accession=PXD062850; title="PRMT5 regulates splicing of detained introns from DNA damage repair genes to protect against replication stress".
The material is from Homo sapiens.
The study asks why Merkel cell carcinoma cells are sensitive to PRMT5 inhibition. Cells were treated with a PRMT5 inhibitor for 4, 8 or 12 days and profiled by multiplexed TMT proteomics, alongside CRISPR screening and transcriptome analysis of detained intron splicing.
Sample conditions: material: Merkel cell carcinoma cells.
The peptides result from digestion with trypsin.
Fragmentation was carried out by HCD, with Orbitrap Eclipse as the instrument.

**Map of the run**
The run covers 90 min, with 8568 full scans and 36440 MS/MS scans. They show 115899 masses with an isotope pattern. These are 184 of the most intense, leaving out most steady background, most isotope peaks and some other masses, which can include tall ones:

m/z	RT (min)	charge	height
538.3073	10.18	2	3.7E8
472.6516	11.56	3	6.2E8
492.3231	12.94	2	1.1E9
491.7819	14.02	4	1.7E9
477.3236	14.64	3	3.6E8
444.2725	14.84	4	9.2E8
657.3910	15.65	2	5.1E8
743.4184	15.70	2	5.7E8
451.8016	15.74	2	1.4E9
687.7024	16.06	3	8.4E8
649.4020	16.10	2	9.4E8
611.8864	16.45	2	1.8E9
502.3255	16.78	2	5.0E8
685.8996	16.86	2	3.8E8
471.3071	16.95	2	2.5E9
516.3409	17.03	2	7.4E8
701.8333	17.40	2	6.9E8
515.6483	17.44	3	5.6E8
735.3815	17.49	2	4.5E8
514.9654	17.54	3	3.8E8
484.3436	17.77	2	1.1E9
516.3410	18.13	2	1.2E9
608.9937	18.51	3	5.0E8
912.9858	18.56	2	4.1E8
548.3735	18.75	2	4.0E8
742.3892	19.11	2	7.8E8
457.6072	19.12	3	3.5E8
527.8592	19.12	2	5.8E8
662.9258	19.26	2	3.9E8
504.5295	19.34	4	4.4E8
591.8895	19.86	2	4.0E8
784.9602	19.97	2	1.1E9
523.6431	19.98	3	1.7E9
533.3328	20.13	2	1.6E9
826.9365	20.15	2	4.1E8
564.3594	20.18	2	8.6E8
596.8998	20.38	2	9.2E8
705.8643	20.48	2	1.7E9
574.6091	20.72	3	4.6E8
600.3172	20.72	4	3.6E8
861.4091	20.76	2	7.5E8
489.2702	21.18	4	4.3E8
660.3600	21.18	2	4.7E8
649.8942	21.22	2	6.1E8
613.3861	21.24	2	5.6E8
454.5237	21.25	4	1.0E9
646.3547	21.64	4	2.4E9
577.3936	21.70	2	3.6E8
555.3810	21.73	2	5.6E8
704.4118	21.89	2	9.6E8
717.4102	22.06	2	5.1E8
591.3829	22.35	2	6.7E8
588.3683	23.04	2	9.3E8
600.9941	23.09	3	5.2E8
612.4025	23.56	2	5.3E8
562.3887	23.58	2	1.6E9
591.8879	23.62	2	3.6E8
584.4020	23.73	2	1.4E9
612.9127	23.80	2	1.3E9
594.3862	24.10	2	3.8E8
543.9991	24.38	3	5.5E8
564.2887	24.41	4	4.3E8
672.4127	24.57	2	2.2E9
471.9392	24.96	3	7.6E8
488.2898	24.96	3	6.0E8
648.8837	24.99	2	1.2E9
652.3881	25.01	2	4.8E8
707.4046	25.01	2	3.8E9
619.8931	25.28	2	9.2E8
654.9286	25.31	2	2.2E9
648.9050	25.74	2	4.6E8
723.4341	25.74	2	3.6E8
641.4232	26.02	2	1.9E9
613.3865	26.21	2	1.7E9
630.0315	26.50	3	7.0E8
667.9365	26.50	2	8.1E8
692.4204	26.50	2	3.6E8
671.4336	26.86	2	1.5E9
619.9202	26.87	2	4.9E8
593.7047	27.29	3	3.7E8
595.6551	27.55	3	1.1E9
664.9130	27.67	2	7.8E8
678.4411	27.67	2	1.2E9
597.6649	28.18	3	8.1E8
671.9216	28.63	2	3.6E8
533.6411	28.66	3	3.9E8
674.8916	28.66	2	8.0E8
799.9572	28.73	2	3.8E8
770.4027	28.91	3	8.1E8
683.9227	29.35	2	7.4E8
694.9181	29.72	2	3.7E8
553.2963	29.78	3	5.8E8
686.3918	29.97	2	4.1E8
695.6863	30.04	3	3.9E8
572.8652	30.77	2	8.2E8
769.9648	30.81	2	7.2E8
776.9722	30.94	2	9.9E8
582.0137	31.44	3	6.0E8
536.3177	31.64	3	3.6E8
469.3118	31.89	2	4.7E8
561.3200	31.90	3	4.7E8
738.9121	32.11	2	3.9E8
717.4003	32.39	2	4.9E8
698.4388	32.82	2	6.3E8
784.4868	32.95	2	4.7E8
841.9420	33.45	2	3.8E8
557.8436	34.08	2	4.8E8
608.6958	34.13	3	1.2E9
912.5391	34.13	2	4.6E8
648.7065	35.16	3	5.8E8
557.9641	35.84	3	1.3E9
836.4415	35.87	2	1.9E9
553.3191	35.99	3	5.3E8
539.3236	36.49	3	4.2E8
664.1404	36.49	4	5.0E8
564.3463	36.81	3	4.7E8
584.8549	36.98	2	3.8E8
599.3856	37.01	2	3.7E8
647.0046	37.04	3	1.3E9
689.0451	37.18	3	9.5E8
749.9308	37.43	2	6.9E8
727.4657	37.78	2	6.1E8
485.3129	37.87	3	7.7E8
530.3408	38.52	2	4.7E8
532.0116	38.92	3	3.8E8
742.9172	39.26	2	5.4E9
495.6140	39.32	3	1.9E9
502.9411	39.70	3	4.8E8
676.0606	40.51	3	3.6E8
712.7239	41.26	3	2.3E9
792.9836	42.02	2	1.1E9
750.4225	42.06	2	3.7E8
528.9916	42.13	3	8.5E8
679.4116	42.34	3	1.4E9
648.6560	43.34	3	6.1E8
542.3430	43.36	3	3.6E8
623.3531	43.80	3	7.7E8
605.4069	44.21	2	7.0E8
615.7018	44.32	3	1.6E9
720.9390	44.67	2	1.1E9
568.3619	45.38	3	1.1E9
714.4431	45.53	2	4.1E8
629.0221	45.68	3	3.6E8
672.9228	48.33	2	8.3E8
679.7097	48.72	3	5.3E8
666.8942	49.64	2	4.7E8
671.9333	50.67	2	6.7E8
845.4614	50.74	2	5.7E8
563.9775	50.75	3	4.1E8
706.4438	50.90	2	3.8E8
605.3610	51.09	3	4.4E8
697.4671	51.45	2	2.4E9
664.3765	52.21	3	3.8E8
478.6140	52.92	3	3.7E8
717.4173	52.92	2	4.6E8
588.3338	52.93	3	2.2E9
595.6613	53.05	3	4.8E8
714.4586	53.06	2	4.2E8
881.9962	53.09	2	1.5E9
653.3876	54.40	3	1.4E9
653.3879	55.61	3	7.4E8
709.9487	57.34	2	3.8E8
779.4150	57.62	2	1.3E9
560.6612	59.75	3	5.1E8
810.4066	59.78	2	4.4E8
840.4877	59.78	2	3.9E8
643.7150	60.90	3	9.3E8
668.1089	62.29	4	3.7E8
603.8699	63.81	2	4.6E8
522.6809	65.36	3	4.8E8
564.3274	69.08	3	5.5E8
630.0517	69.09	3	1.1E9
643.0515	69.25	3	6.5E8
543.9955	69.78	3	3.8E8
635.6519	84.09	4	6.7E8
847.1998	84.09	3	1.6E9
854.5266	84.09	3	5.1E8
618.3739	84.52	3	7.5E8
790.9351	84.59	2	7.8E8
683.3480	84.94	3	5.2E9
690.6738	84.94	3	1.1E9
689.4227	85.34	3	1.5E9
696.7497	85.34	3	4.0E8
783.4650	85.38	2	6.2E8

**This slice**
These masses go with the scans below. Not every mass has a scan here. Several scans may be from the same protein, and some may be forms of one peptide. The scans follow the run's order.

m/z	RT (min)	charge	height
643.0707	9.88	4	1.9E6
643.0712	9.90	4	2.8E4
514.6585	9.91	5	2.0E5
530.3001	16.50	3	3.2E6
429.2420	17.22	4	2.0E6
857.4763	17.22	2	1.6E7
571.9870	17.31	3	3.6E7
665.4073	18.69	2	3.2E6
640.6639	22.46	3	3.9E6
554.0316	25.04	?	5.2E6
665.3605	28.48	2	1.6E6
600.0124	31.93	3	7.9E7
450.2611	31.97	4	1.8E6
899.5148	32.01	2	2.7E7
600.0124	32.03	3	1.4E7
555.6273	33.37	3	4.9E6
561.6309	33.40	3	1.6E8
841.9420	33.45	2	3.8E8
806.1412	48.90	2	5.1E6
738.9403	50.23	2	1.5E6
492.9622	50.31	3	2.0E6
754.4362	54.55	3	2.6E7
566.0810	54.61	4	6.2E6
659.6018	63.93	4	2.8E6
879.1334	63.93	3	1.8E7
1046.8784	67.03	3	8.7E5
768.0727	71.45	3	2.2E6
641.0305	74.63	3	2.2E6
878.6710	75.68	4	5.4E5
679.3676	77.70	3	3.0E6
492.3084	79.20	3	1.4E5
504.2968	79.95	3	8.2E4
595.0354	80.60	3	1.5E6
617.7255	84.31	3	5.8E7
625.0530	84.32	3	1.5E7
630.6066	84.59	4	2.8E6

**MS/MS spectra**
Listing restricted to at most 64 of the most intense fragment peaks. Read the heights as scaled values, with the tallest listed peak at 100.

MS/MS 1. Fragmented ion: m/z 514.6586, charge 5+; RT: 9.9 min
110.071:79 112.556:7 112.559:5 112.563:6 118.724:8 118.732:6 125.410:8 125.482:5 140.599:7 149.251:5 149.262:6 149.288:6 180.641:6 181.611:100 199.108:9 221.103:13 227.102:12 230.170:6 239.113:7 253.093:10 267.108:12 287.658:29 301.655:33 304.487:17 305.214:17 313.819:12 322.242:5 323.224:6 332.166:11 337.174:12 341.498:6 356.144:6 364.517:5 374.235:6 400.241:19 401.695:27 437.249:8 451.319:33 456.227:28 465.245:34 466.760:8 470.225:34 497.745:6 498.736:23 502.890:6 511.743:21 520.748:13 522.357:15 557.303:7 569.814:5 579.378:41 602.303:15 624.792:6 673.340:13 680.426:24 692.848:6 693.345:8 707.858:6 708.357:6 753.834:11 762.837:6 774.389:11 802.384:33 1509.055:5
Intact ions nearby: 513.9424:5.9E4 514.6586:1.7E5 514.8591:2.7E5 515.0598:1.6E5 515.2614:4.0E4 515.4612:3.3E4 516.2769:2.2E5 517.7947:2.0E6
Peak identities: 110.071 -> Imm-H; 199.108 -> int. TP; 221.103 -> int. HT-H2O; 227.102 -> int. PE; 239.113 -> int. HT; 253.093 -> int. DH; 267.108 -> int. EH; 301.655 -> b2(2+); 305.214 -> cleaved tag; 313.819 -> b5(3+); 337.174 -> b3(2+); 356.144 -> int. PEE; 400.241 -> y5-H2O(2+); 401.695 -> b4(2+); 437.249 -> a1; 451.319 -> y1; 465.245 -> b1; 466.760 -> y6(2+); 470.225 -> b5(2+); 511.743 -> b6-H2O(2+); 520.748 -> b6(2+); 522.357 -> y2; 579.378 -> y3; 602.303 -> b2; 624.792 -> b8-H2O(2+); 673.340 -> b3; 680.426 -> y4; 707.858 -> y10-H2O(2+); 708.357 -> y10-NH3(2+); 753.834 -> b10-H2O(2+); 762.837 -> b10(2+); 774.389 -> a4; 802.384 -> b4
Peptide matches:
- [TMTpro]-C[Carbamidomethyl]HAEHTPEEEIDHTGAK[TMTpro]	99%

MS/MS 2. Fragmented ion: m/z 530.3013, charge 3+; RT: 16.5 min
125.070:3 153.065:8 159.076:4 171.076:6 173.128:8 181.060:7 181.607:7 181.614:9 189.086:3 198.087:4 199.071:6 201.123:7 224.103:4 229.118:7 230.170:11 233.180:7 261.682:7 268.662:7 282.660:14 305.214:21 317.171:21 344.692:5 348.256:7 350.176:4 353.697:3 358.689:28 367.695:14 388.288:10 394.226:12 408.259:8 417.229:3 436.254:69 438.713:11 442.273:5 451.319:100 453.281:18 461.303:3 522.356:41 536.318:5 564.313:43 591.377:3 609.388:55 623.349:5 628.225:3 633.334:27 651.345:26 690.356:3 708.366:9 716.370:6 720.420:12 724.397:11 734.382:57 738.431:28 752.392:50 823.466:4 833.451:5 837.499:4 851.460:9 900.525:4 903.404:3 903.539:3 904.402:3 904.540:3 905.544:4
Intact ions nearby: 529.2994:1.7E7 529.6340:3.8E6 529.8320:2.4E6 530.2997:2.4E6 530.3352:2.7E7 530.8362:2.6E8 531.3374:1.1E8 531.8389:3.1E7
Peak identities: 159.076 -> int. SA; 171.076 -> int. ST-H2O; 173.128 -> int. TV-CO; 189.086 -> int. ST; 201.123 -> int. TV; 229.118 -> int. VE; 261.682 -> y2(2+); 305.214 -> cleaved tag; 408.259 -> a1; 436.254 -> b1; 451.319 -> y1; 522.356 -> y2; 536.318 -> a2; 564.313 -> b2; 591.377 -> y3-H2O; 609.388 -> y3; 623.349 -> a3; 633.334 -> b3-H2O; 651.345 -> b3; 720.420 -> y4-H2O; 724.397 -> a4; 734.382 -> b4-H2O; 738.431 -> y4; 752.392 -> b4; 823.466 -> a5; 833.451 -> b5-H2O; 837.499 -> y5; 851.460 -> b5
Peptide matches:
- [TMTpro]-MQSTVESAK[TMTpro]	99%

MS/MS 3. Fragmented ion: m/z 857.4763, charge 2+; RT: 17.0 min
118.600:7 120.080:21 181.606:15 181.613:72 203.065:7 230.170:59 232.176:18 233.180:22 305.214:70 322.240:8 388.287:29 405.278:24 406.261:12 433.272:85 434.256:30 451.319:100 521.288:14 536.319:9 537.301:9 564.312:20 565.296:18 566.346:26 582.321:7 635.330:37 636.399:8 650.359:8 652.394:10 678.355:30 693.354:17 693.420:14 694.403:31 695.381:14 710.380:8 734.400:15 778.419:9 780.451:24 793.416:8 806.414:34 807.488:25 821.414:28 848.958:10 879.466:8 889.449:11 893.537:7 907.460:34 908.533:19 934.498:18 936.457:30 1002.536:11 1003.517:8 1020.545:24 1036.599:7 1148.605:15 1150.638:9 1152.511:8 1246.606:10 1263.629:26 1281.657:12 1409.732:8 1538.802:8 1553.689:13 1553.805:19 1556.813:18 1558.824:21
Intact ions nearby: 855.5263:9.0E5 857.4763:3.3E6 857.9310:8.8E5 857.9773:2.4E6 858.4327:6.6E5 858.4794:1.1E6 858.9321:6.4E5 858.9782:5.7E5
Peak identities: 305.214 -> cleaved tag; 405.278 -> a1; 433.272 -> b1; 451.319 -> y1; 536.319 -> a2; 564.312 -> b2; 566.346 -> y2; 650.359 -> a3; 678.355 -> b3; 694.403 -> y3; 778.419 -> a4; 806.414 -> b4; 807.488 -> y4; 848.958 -> precursor-NH3(2+); 879.466 -> a5; 889.449 -> b5-H2O; 907.460 -> b5; 908.533 -> y5; 1002.536 -> b6-H2O; 1003.517 -> b6-NH3; 1020.545 -> b6; 1036.599 -> y6; 1148.605 -> b7; 1150.638 -> y7; 1246.606 -> b8-NH3; 1263.629 -> b8
Peptide matches:
- [TMTpro]-QMNQTLQDK[TMTpro]	99%

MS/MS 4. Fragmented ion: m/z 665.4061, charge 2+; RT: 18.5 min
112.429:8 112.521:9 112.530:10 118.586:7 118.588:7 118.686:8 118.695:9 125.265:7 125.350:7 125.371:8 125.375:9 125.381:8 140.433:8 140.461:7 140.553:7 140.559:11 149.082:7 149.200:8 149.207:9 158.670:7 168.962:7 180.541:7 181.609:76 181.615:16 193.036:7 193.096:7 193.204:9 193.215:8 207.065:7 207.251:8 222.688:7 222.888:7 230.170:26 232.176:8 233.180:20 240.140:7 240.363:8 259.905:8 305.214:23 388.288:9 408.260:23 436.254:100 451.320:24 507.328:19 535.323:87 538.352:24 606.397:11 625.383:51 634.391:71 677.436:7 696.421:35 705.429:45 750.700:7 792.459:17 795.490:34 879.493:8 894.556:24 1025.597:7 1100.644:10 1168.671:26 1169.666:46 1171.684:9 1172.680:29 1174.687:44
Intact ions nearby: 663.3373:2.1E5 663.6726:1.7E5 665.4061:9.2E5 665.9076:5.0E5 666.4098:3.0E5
Peak identities: 305.214 -> cleaved tag; 408.260 -> a1; 436.254 -> b1; 451.320 -> y1; 507.328 -> a2; 535.323 -> b2; 538.352 -> y2; 606.397 -> a3; 625.383 -> y3; 634.391 -> b3; 677.436 -> a4; 696.421 -> y4; 705.429 -> b4; 792.459 -> b5; 795.490 -> y5; 879.493 -> b6; 894.556 -> y6
Peptide matches:
- [TMTpro]-MVVASSK[TMTpro]	99%

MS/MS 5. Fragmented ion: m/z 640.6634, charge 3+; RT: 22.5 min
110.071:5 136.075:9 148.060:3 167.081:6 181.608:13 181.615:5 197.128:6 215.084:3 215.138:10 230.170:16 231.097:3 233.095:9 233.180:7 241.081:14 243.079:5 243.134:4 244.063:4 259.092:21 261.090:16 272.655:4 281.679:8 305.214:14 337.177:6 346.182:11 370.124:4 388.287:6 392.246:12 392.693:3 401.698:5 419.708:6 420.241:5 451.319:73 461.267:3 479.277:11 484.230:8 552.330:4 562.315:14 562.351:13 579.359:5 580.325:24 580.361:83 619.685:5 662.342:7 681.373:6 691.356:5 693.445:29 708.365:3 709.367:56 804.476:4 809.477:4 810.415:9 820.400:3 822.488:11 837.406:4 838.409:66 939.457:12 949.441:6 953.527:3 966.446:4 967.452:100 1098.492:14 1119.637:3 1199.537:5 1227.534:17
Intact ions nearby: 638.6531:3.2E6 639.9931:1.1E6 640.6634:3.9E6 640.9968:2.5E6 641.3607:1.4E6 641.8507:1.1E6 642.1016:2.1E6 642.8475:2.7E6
Peak identities: 215.138 -> int. EI-CO; 231.097 -> int. TE; 233.095 -> int. EM-CO; 241.081 -> int. EE-H2O; 243.079 -> int. EM-H2O; 243.134 -> int. EI; 259.092 -> int. EE; 261.090 -> int. EM; 281.679 -> y2-H2O(2+); 305.214 -> cleaved tag; 392.246 -> b1; 451.319 -> y1; 461.267 -> b2-H2O; 479.277 -> b2; 552.330 -> a3; 562.315 -> b3-H2O; 562.351 -> y2-H2O; 580.325 -> b3; 580.361 -> y2; 681.373 -> a4; 691.356 -> b4-H2O; 693.445 -> y3; 709.367 -> b4; 804.476 -> y4-H2O; 810.415 -> a5; 820.400 -> b5-H2O; 822.488 -> y4; 838.409 -> b5; 939.457 -> a6; 949.441 -> b6-H2O; 953.527 -> y5; 967.452 -> b6; 1098.492 -> b7; 1199.537 -> a8; 1227.534 -> b8
Peptide matches:
- [TMTpro]-SSTEEEMEIEK[TMTpro]	99%

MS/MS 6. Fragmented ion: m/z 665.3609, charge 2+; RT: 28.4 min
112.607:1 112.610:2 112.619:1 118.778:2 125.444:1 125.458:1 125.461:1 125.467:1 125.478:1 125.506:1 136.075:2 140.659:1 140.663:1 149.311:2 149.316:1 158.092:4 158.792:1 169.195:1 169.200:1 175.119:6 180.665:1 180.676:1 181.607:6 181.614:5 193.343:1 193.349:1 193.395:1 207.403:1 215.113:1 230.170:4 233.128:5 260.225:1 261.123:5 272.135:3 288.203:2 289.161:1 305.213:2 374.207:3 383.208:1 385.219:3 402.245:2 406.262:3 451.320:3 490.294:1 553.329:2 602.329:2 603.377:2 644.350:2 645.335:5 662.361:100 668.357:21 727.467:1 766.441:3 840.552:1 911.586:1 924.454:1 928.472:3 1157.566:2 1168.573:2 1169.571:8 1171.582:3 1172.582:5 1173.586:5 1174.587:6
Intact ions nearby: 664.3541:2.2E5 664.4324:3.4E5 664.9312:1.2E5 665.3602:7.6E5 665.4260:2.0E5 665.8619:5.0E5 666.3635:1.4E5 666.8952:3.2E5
Peak identities: 136.075 -> Imm-Y; 158.092 -> y1-NH3; 175.119 -> y1; 215.113 -> y2-NH3; 233.128 -> int. PY-CO; 261.123 -> int. PY; 272.135 -> y3-NH3; 289.161 -> y3; 305.213 -> cleaved tag; 374.207 -> int. PYL; 385.219 -> y4-NH3; 402.245 -> y4; 406.262 -> b1; 553.329 -> b2; 645.335 -> y6-NH3; 662.361 -> y6; 668.357 -> b3; 924.454 -> y8; 928.472 -> b5
Peptide matches:
- [TMTpro]-TFDPYLGGR	99%

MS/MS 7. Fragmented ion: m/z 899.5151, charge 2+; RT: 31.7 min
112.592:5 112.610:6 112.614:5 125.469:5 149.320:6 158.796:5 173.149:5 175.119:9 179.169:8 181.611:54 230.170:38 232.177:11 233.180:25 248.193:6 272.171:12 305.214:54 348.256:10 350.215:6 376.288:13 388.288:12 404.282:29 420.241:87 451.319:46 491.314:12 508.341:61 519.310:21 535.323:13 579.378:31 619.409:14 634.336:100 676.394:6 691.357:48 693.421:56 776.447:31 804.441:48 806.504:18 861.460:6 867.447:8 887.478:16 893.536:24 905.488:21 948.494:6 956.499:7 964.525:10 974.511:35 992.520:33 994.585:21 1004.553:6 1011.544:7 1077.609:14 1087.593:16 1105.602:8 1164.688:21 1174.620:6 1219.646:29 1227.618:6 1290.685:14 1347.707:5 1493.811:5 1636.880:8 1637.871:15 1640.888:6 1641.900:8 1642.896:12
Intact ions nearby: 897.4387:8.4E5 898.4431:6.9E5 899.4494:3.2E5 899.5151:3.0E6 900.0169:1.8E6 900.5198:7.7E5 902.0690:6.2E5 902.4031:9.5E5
Peak identities: 305.214 -> cleaved tag; 420.241 -> b1; 451.319 -> y1; 491.314 -> a2; 508.341 -> y2; 519.310 -> b2; 579.378 -> y3; 634.336 -> b3; 676.394 -> y4-NH3; 691.357 -> b4; 693.421 -> y4; 776.447 -> a5; 804.441 -> b5; 806.504 -> y5; 887.478 -> b6-H2O; 893.536 -> y6; 905.488 -> b6; 964.525 -> a7; 974.511 -> b7-H2O; 992.520 -> b7; 994.585 -> y7; 1077.609 -> a8; 1087.593 -> b8-H2O; 1105.602 -> b8; 1164.688 -> y9; 1219.646 -> b9; 1290.685 -> b10; 1347.707 -> b11
Peptide matches:
- [TMTpro]-DVDGLTSINAGK[TMTpro]	99%

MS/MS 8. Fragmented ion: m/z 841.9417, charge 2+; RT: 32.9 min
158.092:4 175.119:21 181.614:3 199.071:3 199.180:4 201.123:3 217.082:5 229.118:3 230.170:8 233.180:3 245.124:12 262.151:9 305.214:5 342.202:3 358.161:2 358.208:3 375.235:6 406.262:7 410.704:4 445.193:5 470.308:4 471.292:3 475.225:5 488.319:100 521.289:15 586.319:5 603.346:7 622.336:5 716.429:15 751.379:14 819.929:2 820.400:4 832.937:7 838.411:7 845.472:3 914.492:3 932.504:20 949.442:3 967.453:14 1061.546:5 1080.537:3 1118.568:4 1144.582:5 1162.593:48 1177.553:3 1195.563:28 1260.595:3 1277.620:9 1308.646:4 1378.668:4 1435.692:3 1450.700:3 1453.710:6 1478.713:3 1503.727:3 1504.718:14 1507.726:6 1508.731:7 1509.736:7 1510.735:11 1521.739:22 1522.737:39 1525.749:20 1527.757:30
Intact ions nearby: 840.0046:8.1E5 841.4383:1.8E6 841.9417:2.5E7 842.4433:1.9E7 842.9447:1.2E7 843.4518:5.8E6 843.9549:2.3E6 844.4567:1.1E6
Peak identities: 158.092 -> y1-NH3; 175.119 -> y1; 199.071 -> int. DT-H2O; 201.123 -> int. IS; 217.082 -> int. DT; 229.118 -> int. LD; 245.124 -> y2-NH3; 262.151 -> y2; 305.214 -> cleaved tag; 342.202 -> int. LDL; 358.161 -> int. ELD; 358.208 -> y3-NH3; 375.235 -> y3; 406.262 -> b1; 445.193 -> int. SELD; 470.308 -> y4-H2O; 471.292 -> y4-NH3; 488.319 -> y4; 521.289 -> b2; 586.319 -> y5-NH3; 603.346 -> y5; 622.336 -> b3; 716.429 -> y6; 751.379 -> b4; 820.400 -> b5-H2O; 832.937 -> precursor-H2O(2+); 838.411 -> b5; 845.472 -> y7; 914.492 -> y8-H2O; 932.504 -> y8; 949.442 -> b6-H2O; 967.453 -> b6; 1061.546 -> y9; 1080.537 -> b7; 1144.582 -> y10-H2O; 1162.593 -> y10; 1177.553 -> b8-H2O; 1195.563 -> b8; 1260.595 -> y11-NH3; 1277.620 -> y11; 1308.646 -> b9
Peptide matches:
- [TMTpro]-TDTESELDLISR	99%

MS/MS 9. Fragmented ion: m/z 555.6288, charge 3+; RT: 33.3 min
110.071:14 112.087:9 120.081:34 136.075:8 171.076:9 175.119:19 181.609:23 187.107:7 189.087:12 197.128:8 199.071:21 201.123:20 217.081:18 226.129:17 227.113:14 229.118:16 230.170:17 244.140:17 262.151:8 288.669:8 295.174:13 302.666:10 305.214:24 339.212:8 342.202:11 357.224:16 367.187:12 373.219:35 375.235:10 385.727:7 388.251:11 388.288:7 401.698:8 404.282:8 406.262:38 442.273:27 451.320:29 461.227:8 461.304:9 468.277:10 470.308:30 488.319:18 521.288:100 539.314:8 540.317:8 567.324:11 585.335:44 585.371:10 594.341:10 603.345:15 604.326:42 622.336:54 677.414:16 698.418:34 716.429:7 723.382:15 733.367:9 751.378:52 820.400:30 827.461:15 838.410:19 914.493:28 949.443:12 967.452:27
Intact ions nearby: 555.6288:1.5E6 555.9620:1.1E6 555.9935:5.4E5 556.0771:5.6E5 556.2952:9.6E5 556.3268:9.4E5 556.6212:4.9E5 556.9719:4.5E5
Peak identities: none made
Peptide matches: none found

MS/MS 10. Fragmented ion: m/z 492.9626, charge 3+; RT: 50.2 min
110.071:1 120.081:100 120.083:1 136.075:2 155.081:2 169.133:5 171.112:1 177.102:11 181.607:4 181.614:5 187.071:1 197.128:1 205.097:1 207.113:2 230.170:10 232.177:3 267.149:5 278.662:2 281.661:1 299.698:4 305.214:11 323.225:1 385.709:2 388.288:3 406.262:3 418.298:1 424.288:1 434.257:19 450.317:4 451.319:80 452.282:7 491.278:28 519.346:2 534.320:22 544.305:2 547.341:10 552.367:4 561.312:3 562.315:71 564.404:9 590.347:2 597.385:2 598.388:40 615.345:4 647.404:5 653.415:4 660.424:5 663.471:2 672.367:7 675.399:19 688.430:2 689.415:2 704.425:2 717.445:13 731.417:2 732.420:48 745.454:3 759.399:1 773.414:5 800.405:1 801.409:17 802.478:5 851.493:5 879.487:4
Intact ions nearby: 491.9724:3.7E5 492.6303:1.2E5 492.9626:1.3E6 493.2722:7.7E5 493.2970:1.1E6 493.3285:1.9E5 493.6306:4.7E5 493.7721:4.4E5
Peak identities: 120.081 -> Imm-F; 171.112 -> int. LG; 177.102 -> int. GF-CO; 205.097 -> int. GF; 299.698 -> y2(2+); 305.214 -> cleaved tag; 406.262 -> a1; 434.257 -> b1; 451.319 -> y1; 491.278 -> b2; 534.320 -> a3; 544.305 -> b3-H2O; 562.315 -> b3; 598.388 -> y2; 647.404 -> a4; 675.399 -> b4; 704.425 -> a5; 732.420 -> b5; 745.454 -> y3; 802.478 -> y4; 851.493 -> a6; 879.487 -> b6
Peptide matches:
- [TMTpro]-EGALGFFK[TMTpro]	99%

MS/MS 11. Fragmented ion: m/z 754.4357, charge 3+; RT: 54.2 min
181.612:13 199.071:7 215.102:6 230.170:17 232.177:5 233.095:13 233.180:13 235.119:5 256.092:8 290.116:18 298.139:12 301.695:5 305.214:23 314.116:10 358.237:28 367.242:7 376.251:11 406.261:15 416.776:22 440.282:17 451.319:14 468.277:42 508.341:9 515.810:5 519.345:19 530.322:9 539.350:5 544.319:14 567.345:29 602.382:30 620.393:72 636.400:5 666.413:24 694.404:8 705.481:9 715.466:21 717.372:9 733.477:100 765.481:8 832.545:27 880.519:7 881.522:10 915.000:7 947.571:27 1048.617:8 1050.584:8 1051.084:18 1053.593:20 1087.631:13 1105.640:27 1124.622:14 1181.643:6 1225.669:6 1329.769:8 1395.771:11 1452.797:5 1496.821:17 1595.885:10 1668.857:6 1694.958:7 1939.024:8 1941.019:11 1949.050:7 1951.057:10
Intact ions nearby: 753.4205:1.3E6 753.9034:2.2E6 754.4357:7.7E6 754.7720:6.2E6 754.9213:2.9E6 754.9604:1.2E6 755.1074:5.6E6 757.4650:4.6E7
Peak identities: 305.214 -> cleaved tag; 440.282 -> a1; 451.319 -> y1; 468.277 -> b1; 508.341 -> y2; 539.350 -> a2; 567.345 -> b2; 666.413 -> b3; 765.481 -> b4; 1124.622 -> y8; 1225.669 -> y9; 1395.771 -> y11; 1496.821 -> y12; 1595.885 -> y13; 1694.958 -> y14
Peptide matches:
- [TMTpro]-YVVVTGITPTPLGEGK[TMTpro] + a sodium ion in place of a proton (+21.982 Da) (site open)	90%

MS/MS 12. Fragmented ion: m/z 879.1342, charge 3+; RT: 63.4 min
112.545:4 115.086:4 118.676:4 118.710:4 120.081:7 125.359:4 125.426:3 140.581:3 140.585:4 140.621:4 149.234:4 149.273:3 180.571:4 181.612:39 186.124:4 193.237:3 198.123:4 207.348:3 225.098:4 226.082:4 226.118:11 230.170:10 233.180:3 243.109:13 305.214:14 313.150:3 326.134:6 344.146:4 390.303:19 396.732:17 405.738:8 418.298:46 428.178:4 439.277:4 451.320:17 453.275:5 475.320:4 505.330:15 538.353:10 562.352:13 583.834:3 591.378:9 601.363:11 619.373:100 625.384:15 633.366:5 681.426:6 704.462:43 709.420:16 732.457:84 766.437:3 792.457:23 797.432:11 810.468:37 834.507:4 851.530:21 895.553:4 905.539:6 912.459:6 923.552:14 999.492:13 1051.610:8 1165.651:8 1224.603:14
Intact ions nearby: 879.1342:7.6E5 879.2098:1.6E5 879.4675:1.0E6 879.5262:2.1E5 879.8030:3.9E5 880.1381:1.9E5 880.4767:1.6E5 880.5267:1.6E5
Peak identities: 120.081 -> Imm-F; 305.214 -> cleaved tag; 313.150 -> int. PQS; 390.303 -> a1; 418.298 -> b1; 428.178 -> int. PQSD; 451.320 -> y1; 475.320 -> b2; 538.353 -> y2; 562.352 -> b3; 625.384 -> y3; 681.426 -> a4; 709.420 -> b4; 792.457 -> b5-H2O; 797.432 -> y5; 810.468 -> b5; 895.553 -> a6; 905.539 -> b6-H2O; 912.459 -> y6; 923.552 -> b6; 999.492 -> y7; 1051.610 -> b7; 1165.651 -> b8; 1224.603 -> y9
Peptide matches:
- [TMTpro]-IGSFTIQNVFPQSDGDSSK[TMTpro]	99%

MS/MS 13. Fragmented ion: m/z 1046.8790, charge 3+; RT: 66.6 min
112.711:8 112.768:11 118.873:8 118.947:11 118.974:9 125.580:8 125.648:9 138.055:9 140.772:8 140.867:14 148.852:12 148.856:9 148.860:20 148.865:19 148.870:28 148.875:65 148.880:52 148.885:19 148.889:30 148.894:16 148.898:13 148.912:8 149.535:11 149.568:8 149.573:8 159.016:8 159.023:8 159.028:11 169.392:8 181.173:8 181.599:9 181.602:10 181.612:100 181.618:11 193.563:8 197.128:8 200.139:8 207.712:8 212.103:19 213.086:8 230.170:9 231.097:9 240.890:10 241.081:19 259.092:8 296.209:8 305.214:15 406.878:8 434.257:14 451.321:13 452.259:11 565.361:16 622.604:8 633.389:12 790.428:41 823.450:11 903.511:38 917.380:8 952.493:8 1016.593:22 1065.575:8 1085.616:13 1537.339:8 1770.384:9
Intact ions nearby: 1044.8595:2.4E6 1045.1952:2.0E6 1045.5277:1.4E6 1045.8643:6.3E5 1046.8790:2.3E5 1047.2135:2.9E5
Peak identities: 305.214 -> cleaved tag; 434.257 -> b1; 451.321 -> y1; 565.361 -> y2; 790.428 -> b4; 823.450 -> y4; 903.511 -> b5; 952.493 -> y5; 1016.593 -> b6; 1065.575 -> y6; 1085.616 -> b7-H2O
Peptide matches:
- [TMTpro]-ELENLLSQEEEENIVLEEENK[TMTpro]	90%

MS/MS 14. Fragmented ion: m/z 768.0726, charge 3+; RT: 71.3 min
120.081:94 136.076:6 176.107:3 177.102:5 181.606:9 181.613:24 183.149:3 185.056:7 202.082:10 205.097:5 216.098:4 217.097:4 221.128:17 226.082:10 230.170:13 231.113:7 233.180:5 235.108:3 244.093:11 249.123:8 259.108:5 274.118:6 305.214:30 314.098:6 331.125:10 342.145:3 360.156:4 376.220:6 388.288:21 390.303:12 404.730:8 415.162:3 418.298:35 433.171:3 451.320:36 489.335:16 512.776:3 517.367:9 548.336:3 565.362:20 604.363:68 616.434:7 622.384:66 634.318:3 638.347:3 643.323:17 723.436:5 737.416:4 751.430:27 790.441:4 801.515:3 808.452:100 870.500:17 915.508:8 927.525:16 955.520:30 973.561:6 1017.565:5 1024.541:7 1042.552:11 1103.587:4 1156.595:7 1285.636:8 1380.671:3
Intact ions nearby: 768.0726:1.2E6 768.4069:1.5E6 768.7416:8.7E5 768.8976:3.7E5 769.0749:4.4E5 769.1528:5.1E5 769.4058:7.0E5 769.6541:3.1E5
Peak identities: 120.081 -> Imm-F; 177.102 -> int. FG-CO; 202.082 -> int. SN; 205.097 -> int. FG; 216.098 -> int. NE-CO; 217.097 -> int. FS-H2O; 221.128 -> int. FT-CO; 226.082 -> int. NE-H2O; 231.113 -> int. FT-H2O; 235.108 -> int. FS; 244.093 -> int. NE; 249.123 -> int. FT; 305.214 -> cleaved tag; 331.125 -> int. SNE; 390.303 -> a1; 418.298 -> b1; 451.320 -> y1; 489.335 -> b2; 548.336 -> y2-NH3; 565.362 -> y2; 604.363 -> b3; 622.384 -> y3; 723.436 -> a4; 751.430 -> b4; 790.441 -> b5-H2O; 808.452 -> b5; 870.500 -> y5; 927.525 -> a6; 955.520 -> b6; 1017.565 -> y6; 1024.541 -> b7-H2O; 1042.552 -> b7; 1156.595 -> b8; 1285.636 -> b9
Peptide matches:
- [TMTpro]-IADFGFSNEFTFGNK[TMTpro]	99%

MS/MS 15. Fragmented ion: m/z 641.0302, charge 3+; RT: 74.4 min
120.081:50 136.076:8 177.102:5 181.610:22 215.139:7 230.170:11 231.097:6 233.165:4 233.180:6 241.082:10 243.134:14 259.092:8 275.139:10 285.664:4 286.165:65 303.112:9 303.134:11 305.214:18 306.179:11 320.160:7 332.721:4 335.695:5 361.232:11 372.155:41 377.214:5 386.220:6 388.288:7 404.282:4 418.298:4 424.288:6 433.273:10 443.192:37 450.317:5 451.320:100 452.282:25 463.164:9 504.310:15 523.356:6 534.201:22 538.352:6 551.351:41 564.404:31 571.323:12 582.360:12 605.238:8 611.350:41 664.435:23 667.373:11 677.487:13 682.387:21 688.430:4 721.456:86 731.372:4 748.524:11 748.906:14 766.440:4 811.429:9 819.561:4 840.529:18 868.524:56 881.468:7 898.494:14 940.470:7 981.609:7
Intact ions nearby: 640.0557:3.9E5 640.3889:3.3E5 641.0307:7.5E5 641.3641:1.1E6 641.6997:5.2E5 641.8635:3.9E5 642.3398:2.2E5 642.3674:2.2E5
Peak identities: 120.081 -> Imm-F; 215.139 -> int. IE-CO; 231.097 -> int. EE-CO; 241.082 -> int. EE-H2O; 243.134 -> int. IE; 259.092 -> int. EE; 305.214 -> cleaved tag; 306.179 -> y2(2+); 424.288 -> a1; 451.320 -> y1; 452.282 -> b1; 523.356 -> a2; 551.351 -> b2; 611.350 -> y2; 664.435 -> b3; 682.387 -> y3; 721.456 -> b4; 811.429 -> y4; 840.529 -> a5; 868.524 -> b5; 940.470 -> y5; 981.609 -> b6
Peptide matches:
- [TMTpro]-FVIGFIEEAC[Carbamidomethyl]K[TMTpro]	99%

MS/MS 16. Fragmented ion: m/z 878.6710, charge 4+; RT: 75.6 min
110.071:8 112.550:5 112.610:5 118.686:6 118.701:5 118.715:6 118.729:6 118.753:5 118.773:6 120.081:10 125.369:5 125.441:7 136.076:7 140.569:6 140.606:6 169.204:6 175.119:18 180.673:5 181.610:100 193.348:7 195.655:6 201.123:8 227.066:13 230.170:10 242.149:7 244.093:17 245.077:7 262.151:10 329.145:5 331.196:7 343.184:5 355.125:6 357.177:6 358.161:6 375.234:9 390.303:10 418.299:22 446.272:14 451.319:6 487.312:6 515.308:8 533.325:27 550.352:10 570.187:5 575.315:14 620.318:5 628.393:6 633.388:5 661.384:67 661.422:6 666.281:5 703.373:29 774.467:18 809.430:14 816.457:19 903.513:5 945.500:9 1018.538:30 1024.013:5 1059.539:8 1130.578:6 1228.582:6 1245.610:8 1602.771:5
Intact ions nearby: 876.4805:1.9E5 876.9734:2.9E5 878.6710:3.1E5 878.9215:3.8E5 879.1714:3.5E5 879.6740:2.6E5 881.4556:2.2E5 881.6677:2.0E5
Peak identities: 175.119 -> y1; 201.123 -> int. LS; 227.066 -> int. ED-H2O; 242.149 -> int. QI; 244.093 -> int. DQ; 245.077 -> int. ED; 262.151 -> y2; 329.145 -> int. QEA; 343.184 -> y6-H2O(2+); 357.177 -> int. DQI; 358.161 -> int. IED; 375.234 -> y3; 390.303 -> a1; 418.299 -> b1; 446.272 -> y4; 533.325 -> b2; 575.315 -> y5; 633.388 -> a3; 661.384 -> b3; 703.373 -> y6; 774.467 -> b4; 816.457 -> y7; 903.513 -> b5; 945.500 -> y8; 1018.538 -> b6; 1059.539 -> y9; 1130.578 -> y10; 1228.582 -> y11-NH3; 1245.610 -> y11
Peptide matches:
- [TMTpro]-IDQIEDLQDQLEDM[Oxidation]MEDANEIQEALSR	55%
- [TMTpro]-IDQIEDLQDQLEDMM[Oxidation]EDANEIQEALSR	35%
Localization is not certain.

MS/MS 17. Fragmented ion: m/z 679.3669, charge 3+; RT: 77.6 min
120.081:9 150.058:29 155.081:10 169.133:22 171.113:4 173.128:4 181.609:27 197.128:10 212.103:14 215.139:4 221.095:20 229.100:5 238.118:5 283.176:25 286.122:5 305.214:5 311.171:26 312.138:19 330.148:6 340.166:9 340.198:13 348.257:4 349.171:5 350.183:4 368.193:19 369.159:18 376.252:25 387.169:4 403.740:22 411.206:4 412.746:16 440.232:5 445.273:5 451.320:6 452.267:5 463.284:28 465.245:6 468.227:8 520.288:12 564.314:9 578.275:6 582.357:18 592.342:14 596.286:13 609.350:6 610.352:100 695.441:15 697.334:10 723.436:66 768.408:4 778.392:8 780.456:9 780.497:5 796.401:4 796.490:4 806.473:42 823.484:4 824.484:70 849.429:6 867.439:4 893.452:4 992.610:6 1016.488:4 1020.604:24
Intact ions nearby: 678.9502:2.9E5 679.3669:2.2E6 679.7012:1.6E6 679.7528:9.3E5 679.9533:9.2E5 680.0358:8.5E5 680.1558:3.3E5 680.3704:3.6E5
Peak identities: 120.081 -> Imm-F; 150.058 -> y1; 155.081 -> int. PG; 169.133 -> int. PV-CO; 171.113 -> int. VA; 197.128 -> int. PV; 212.103 -> int. PGG; 215.139 -> int. IT; 221.095 -> y2; 229.100 -> int. PM; 286.122 -> int. GPM; 305.214 -> cleaved tag; 311.171 -> int. VPGG; 312.138 -> int. PMT-H2O; 330.148 -> int. PMT; 348.257 -> a1; 368.193 -> int. PGGVG; 376.252 -> b1; 387.169 -> int. GPMT; 445.273 -> b2-H2O; 463.284 -> b2; 465.245 -> int. PGGVGP; 582.357 -> a3; 592.342 -> b3-H2O; 610.352 -> b3; 695.441 -> a4; 723.436 -> b4; 796.490 -> a5; 806.473 -> b5-H2O; 824.484 -> b5; 992.610 -> a7; 1016.488 -> y11; 1020.604 -> b7
Peptide matches:
- [TMTpro]-ASFITPVPGGVGPMTVAM	90%

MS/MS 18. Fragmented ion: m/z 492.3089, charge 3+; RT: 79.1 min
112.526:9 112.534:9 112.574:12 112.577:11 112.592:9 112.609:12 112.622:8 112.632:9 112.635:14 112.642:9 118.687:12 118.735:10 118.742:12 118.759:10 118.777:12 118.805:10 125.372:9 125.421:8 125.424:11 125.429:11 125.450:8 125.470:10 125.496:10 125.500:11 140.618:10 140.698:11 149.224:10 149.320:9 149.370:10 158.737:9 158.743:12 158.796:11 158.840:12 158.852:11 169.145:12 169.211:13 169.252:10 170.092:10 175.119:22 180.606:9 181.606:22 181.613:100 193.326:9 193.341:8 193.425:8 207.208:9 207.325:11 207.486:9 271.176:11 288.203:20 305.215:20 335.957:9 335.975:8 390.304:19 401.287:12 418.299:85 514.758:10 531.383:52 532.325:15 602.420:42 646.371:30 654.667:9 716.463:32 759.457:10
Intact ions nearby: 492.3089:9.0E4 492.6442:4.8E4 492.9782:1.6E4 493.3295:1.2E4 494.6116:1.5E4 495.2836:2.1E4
Peak identities: 175.119 -> y1; 271.176 -> y2-NH3; 288.203 -> y2; 305.215 -> cleaved tag; 390.304 -> a1; 401.287 -> y3; 418.299 -> b1; 531.383 -> b2; 532.325 -> y4; 602.420 -> b3; 646.371 -> y5; 716.463 -> b4; 759.457 -> y6
Peptide matches:
- [TMTpro]-LIANLNMLLR	99%

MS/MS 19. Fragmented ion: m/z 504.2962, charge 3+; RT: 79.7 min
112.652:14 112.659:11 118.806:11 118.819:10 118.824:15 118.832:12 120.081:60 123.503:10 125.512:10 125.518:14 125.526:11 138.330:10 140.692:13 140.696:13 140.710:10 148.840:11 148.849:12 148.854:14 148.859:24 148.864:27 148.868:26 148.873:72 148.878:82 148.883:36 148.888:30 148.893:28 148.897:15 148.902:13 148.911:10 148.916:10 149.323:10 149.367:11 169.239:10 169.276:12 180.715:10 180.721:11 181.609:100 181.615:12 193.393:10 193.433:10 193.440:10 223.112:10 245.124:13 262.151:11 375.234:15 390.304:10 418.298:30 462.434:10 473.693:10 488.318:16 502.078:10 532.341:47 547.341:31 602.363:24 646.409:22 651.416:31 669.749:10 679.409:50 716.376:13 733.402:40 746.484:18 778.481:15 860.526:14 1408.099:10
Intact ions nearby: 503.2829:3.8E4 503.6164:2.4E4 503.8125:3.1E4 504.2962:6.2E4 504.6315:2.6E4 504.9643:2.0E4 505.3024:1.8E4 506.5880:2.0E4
Peak identities: 120.081 -> Imm-F; 245.124 -> y2-NH3; 262.151 -> y2; 375.234 -> y3; 390.304 -> a1; 418.298 -> b1; 488.318 -> y4; 532.341 -> b3; 602.363 -> y5; 651.416 -> a4; 679.409 -> b4; 716.376 -> y6-NH3; 733.402 -> y6; 778.481 -> b5
Peptide matches:
- [TMTpro]-LGGFVMNILSR	99%

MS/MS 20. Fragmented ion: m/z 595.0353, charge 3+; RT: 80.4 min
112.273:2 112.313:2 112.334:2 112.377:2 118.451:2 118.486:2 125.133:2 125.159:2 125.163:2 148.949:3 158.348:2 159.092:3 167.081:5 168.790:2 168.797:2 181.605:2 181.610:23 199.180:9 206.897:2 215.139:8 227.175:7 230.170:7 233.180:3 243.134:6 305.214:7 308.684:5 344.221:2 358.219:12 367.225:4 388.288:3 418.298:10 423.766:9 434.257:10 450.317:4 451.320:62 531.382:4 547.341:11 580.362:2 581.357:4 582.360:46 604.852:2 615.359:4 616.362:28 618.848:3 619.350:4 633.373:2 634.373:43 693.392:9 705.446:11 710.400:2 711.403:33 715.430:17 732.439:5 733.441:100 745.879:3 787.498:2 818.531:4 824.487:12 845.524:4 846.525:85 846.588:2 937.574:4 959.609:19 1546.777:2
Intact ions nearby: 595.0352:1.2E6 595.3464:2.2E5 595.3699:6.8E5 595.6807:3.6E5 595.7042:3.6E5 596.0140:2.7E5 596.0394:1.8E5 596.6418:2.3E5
Peak identities: 199.180 -> int. LL-CO; 215.139 -> int. LE-CO; 227.175 -> int. LL; 243.134 -> int. LE; 305.214 -> cleaved tag; 434.257 -> b1; 451.320 -> y1; 547.341 -> b2; 582.360 -> y2; 616.362 -> b3-H2O; 634.373 -> b3; 693.392 -> y3-H2O; 705.446 -> a4; 711.403 -> y3; 715.430 -> b4-H2O; 733.441 -> b4; 818.531 -> a5; 824.487 -> y4; 846.525 -> b5; 937.574 -> y5; 959.609 -> b6
Peptide matches:
- [TMTpro]-ELSVLLLEMK[TMTpro]	99%

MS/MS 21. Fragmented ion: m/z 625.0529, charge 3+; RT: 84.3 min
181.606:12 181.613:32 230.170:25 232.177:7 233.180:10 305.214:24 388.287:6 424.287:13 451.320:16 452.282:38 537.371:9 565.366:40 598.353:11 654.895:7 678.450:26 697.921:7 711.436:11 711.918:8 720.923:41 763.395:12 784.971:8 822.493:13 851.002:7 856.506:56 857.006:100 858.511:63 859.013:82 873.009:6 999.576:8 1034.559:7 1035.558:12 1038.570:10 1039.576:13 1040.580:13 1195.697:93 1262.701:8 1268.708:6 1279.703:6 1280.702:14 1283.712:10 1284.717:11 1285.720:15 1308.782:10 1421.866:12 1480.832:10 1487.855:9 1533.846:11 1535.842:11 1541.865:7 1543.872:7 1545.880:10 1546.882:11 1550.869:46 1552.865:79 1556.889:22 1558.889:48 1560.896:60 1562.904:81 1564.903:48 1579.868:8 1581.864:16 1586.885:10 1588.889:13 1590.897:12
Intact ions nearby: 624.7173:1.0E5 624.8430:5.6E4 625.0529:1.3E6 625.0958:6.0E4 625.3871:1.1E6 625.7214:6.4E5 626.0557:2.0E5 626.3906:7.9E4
Peak identities: 305.214 -> cleaved tag; 424.287 -> a1; 451.320 -> y1; 452.282 -> b1; 537.371 -> a2; 565.366 -> b2; 598.353 -> y8(2+); 654.895 -> y9(2+); 678.450 -> b3; 711.436 -> y10(2+); 999.576 -> y6; 1195.697 -> y8; 1308.782 -> y9; 1421.866 -> y10
Peptide matches:
- [TMTpro]-FLIPVLNGLEK[TMTpro] with a sodium ion in place of a proton (+21.982 Da); the site is not settled	90%

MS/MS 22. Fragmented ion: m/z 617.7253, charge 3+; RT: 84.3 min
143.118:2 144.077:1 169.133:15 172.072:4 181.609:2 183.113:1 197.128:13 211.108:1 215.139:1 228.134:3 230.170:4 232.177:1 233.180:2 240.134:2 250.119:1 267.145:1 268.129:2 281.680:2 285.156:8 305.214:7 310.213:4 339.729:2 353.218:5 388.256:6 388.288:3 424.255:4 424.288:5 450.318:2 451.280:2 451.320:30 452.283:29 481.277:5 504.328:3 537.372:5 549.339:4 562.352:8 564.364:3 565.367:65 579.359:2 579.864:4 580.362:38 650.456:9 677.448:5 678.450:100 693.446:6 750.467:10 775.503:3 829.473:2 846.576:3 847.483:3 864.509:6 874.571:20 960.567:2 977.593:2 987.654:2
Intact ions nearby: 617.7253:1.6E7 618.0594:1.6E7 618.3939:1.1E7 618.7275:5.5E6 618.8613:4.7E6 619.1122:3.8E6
Compared with scan 21, the neutral mass is about 21.98 Da lighter. Recurring here: that scan's b1, b2, b3 and y1. Shifted by that mass: that scan's y6 to 977.593.
Peak identities: 144.077 -> int. NG-CO; 169.133 -> int. PV-CO; 172.072 -> int. NG; 197.128 -> int. PV; 228.134 -> int. LN; 281.680 -> y2-H2O(2+); 285.156 -> int. LNG; 305.214 -> cleaved tag; 310.213 -> int. IPV; 424.255 -> int. PVLN; 424.288 -> a1; 451.320 -> y1; 452.283 -> b1; 481.277 -> int. PVLNG; 537.372 -> a2; 562.352 -> y2-H2O; 565.367 -> b2; 580.362 -> y2; 650.456 -> a3; 678.450 -> b3; 693.446 -> y3; 750.467 -> y4; 775.503 -> b4; 846.576 -> a5; 847.483 -> y5-NH3; 864.509 -> y5; 874.571 -> b5; 960.567 -> y6-NH3; 977.593 -> y6; 987.654 -> b6
Peptide matches:
- [TMTpro]-FLIPVLNGLEK[TMTpro]	99%

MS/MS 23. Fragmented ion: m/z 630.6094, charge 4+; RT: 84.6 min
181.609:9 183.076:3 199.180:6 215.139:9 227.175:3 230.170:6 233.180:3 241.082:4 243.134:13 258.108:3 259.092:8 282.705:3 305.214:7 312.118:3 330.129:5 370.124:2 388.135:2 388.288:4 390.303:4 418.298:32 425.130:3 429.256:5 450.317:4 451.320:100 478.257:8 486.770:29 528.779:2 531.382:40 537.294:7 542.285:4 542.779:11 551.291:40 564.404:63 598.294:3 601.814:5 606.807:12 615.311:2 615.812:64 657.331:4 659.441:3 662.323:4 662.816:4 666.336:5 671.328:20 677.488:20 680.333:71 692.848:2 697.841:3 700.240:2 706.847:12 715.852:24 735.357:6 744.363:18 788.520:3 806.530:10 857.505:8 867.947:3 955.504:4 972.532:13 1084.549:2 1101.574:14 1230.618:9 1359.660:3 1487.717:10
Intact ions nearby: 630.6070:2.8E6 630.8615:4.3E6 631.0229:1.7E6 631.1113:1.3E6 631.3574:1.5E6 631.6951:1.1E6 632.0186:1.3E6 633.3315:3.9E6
Peak identities: 199.180 -> int. LL-CO; 215.139 -> int. LE-CO; 227.175 -> int. LL; 241.082 -> int. EE-H2O; 243.134 -> int. LE; 258.108 -> int. EAG; 259.092 -> int. EE; 282.705 -> y2(2+); 305.214 -> cleaved tag; 312.118 -> int. EEA-H2O; 330.129 -> int. EEA; 370.124 -> int. EEE-H2O; 388.135 -> int. EEE; 390.303 -> a1; 418.298 -> b1; 451.320 -> y1; 531.382 -> b2; 564.404 -> y2; 659.441 -> b3; 677.488 -> y3; 788.520 -> y4-H2O; 806.530 -> y4; 857.505 -> b5; 955.504 -> b6-NH3; 972.532 -> b6; 1084.549 -> b7-NH3; 1101.574 -> b7; 1230.618 -> b8; 1359.660 -> b9; 1487.717 -> b11
Peptide matches:
- [TMTpro]-LLQT[Dehydrated]DDEEEAGLLELLK[TMTpro]	60%
- [TMTpro]-LLQTD[Dehydrated]DEEEAGLLELLK[TMTpro]	30%
Localization is not certain.

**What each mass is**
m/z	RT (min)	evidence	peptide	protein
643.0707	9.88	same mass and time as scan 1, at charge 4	[TMTpro]-C[Carbamidomethyl]HAEHTPEEEIDHTGAK[TMTpro]	HSPA4L
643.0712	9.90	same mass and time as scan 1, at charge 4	[TMTpro]-C[Carbamidomethyl]HAEHTPEEEIDHTGAK[TMTpro]	HSPA4L
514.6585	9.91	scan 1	[TMTpro]-C[Carbamidomethyl]HAEHTPEEEIDHTGAK[TMTpro]	HSPA4L
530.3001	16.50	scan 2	[TMTpro]-MQSTVESAK[TMTpro]	MTHFD1
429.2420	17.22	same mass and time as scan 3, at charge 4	[TMTpro]-QMNQTLQDK[TMTpro]	GOLGB1
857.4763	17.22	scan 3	[TMTpro]-QMNQTLQDK[TMTpro]	GOLGB1
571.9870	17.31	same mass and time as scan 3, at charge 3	[TMTpro]-QMNQTLQDK[TMTpro]	GOLGB1
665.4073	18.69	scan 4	[TMTpro]-MVVASSK[TMTpro]	MTHFD1
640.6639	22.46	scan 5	[TMTpro]-SSTEEEMEIEK[TMTpro]	GOLGB1
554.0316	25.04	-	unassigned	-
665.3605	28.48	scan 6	[TMTpro]-TFDPYLGGR	HSPA4L
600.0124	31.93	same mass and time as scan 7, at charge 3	[TMTpro]-DVDGLTSINAGK[TMTpro]	MTHFD1
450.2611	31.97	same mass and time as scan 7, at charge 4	[TMTpro]-DVDGLTSINAGK[TMTpro]	MTHFD1
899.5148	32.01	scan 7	[TMTpro]-DVDGLTSINAGK[TMTpro]	MTHFD1
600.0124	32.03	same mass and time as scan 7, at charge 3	[TMTpro]-DVDGLTSINAGK[TMTpro]	MTHFD1
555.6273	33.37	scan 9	unassigned	-
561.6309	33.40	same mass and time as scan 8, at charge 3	[TMTpro]-TDTESELDLISR	MTHFD1
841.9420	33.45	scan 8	[TMTpro]-TDTESELDLISR	MTHFD1
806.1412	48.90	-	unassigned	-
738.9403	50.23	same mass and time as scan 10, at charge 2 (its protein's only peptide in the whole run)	[TMTpro]-EGALGFFK[TMTpro]	SLC25A19 (rests on one peptide)
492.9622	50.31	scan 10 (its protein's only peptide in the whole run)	[TMTpro]-EGALGFFK[TMTpro]	SLC25A19 (rests on one peptide)
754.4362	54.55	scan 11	[TMTpro]-YVVVTGITPTPLGEGK[TMTpro] + a sodium ion in place of a proton (+21.982 Da) (site open)	MTHFD1
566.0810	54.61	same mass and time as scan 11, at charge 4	[TMTpro]-YVVVTGITPTPLGEGK[TMTpro], carrying a sodium ion in place of a proton (+21.982 Da) at an undetermined site	MTHFD1
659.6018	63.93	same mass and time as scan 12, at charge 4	[TMTpro]-IGSFTIQNVFPQSDGDSSK[TMTpro]	HSPA4L
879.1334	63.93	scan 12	[TMTpro]-IGSFTIQNVFPQSDGDSSK[TMTpro]	HSPA4L
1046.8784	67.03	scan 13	[TMTpro]-ELENLLSQEEEENIVLEEENK[TMTpro]	GOLGB1
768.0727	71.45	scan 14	[TMTpro]-IADFGFSNEFTFGNK[TMTpro]	MARK2
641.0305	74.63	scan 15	[TMTpro]-FVIGFIEEAC[Carbamidomethyl]K[TMTpro]	SYMPK
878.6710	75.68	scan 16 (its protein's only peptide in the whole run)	[TMTpro]-IDQIEDLQDQLEDM[Oxidation]MEDANEIQEALSR (site uncertain)	CHMP5 (rests on one peptide)
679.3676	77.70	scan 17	[TMTpro]-ASFITPVPGGVGPMTVAM	MTHFD1
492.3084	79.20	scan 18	[TMTpro]-LIANLNMLLR	SYMPK
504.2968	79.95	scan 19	[TMTpro]-LGGFVMNILSR	SYMPK
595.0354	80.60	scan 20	[TMTpro]-ELSVLLLEMK[TMTpro]	GOLGB1
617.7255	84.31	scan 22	[TMTpro]-FLIPVLNGLEK[TMTpro]	SYMPK
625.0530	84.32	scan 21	[TMTpro]-FLIPVLNGLEK[TMTpro] plus a sodium ion in place of a proton (+21.982 Da), site not determined	SYMPK
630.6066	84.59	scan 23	[TMTpro]-LLQT[Dehydrated]DDEEEAGLLELLK[TMTpro] (site uncertain)	CSE1L

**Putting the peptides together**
- Scans 1, 6 and 12: 3 peptides of Heat shock 70 kDa protein 4L (HSPA4L, O95757). These scans cover residues 226-234, 459-477 and 540-556 of its 839 residues.
- Scans 2, 4, 7, 8, 11 and 17: 6 peptides of C-1-tetrahydrofolate synthase, cytoplasmic (MTHFD1, P11586). These scans cover residues 123-134, 265-282, 284-292, 371-386, 589-595 and 761-772 of its 935 residues.
- Scans 3, 5, 13 and 20: 4 peptides of Golgin subfamily B member 1 (GOLGB1, Q14789). These scans cover residues 138-148, 558-567, 1096-1104 and 2412-2432 of its 3259 residues.
- Scans 15, 18, 19, 21 and 22: 4 peptides of Symplekin (SYMPK, Q92797). These scans cover residues 91-101, 110-119, 890-900 and 1012-1022 of its 1274 residues.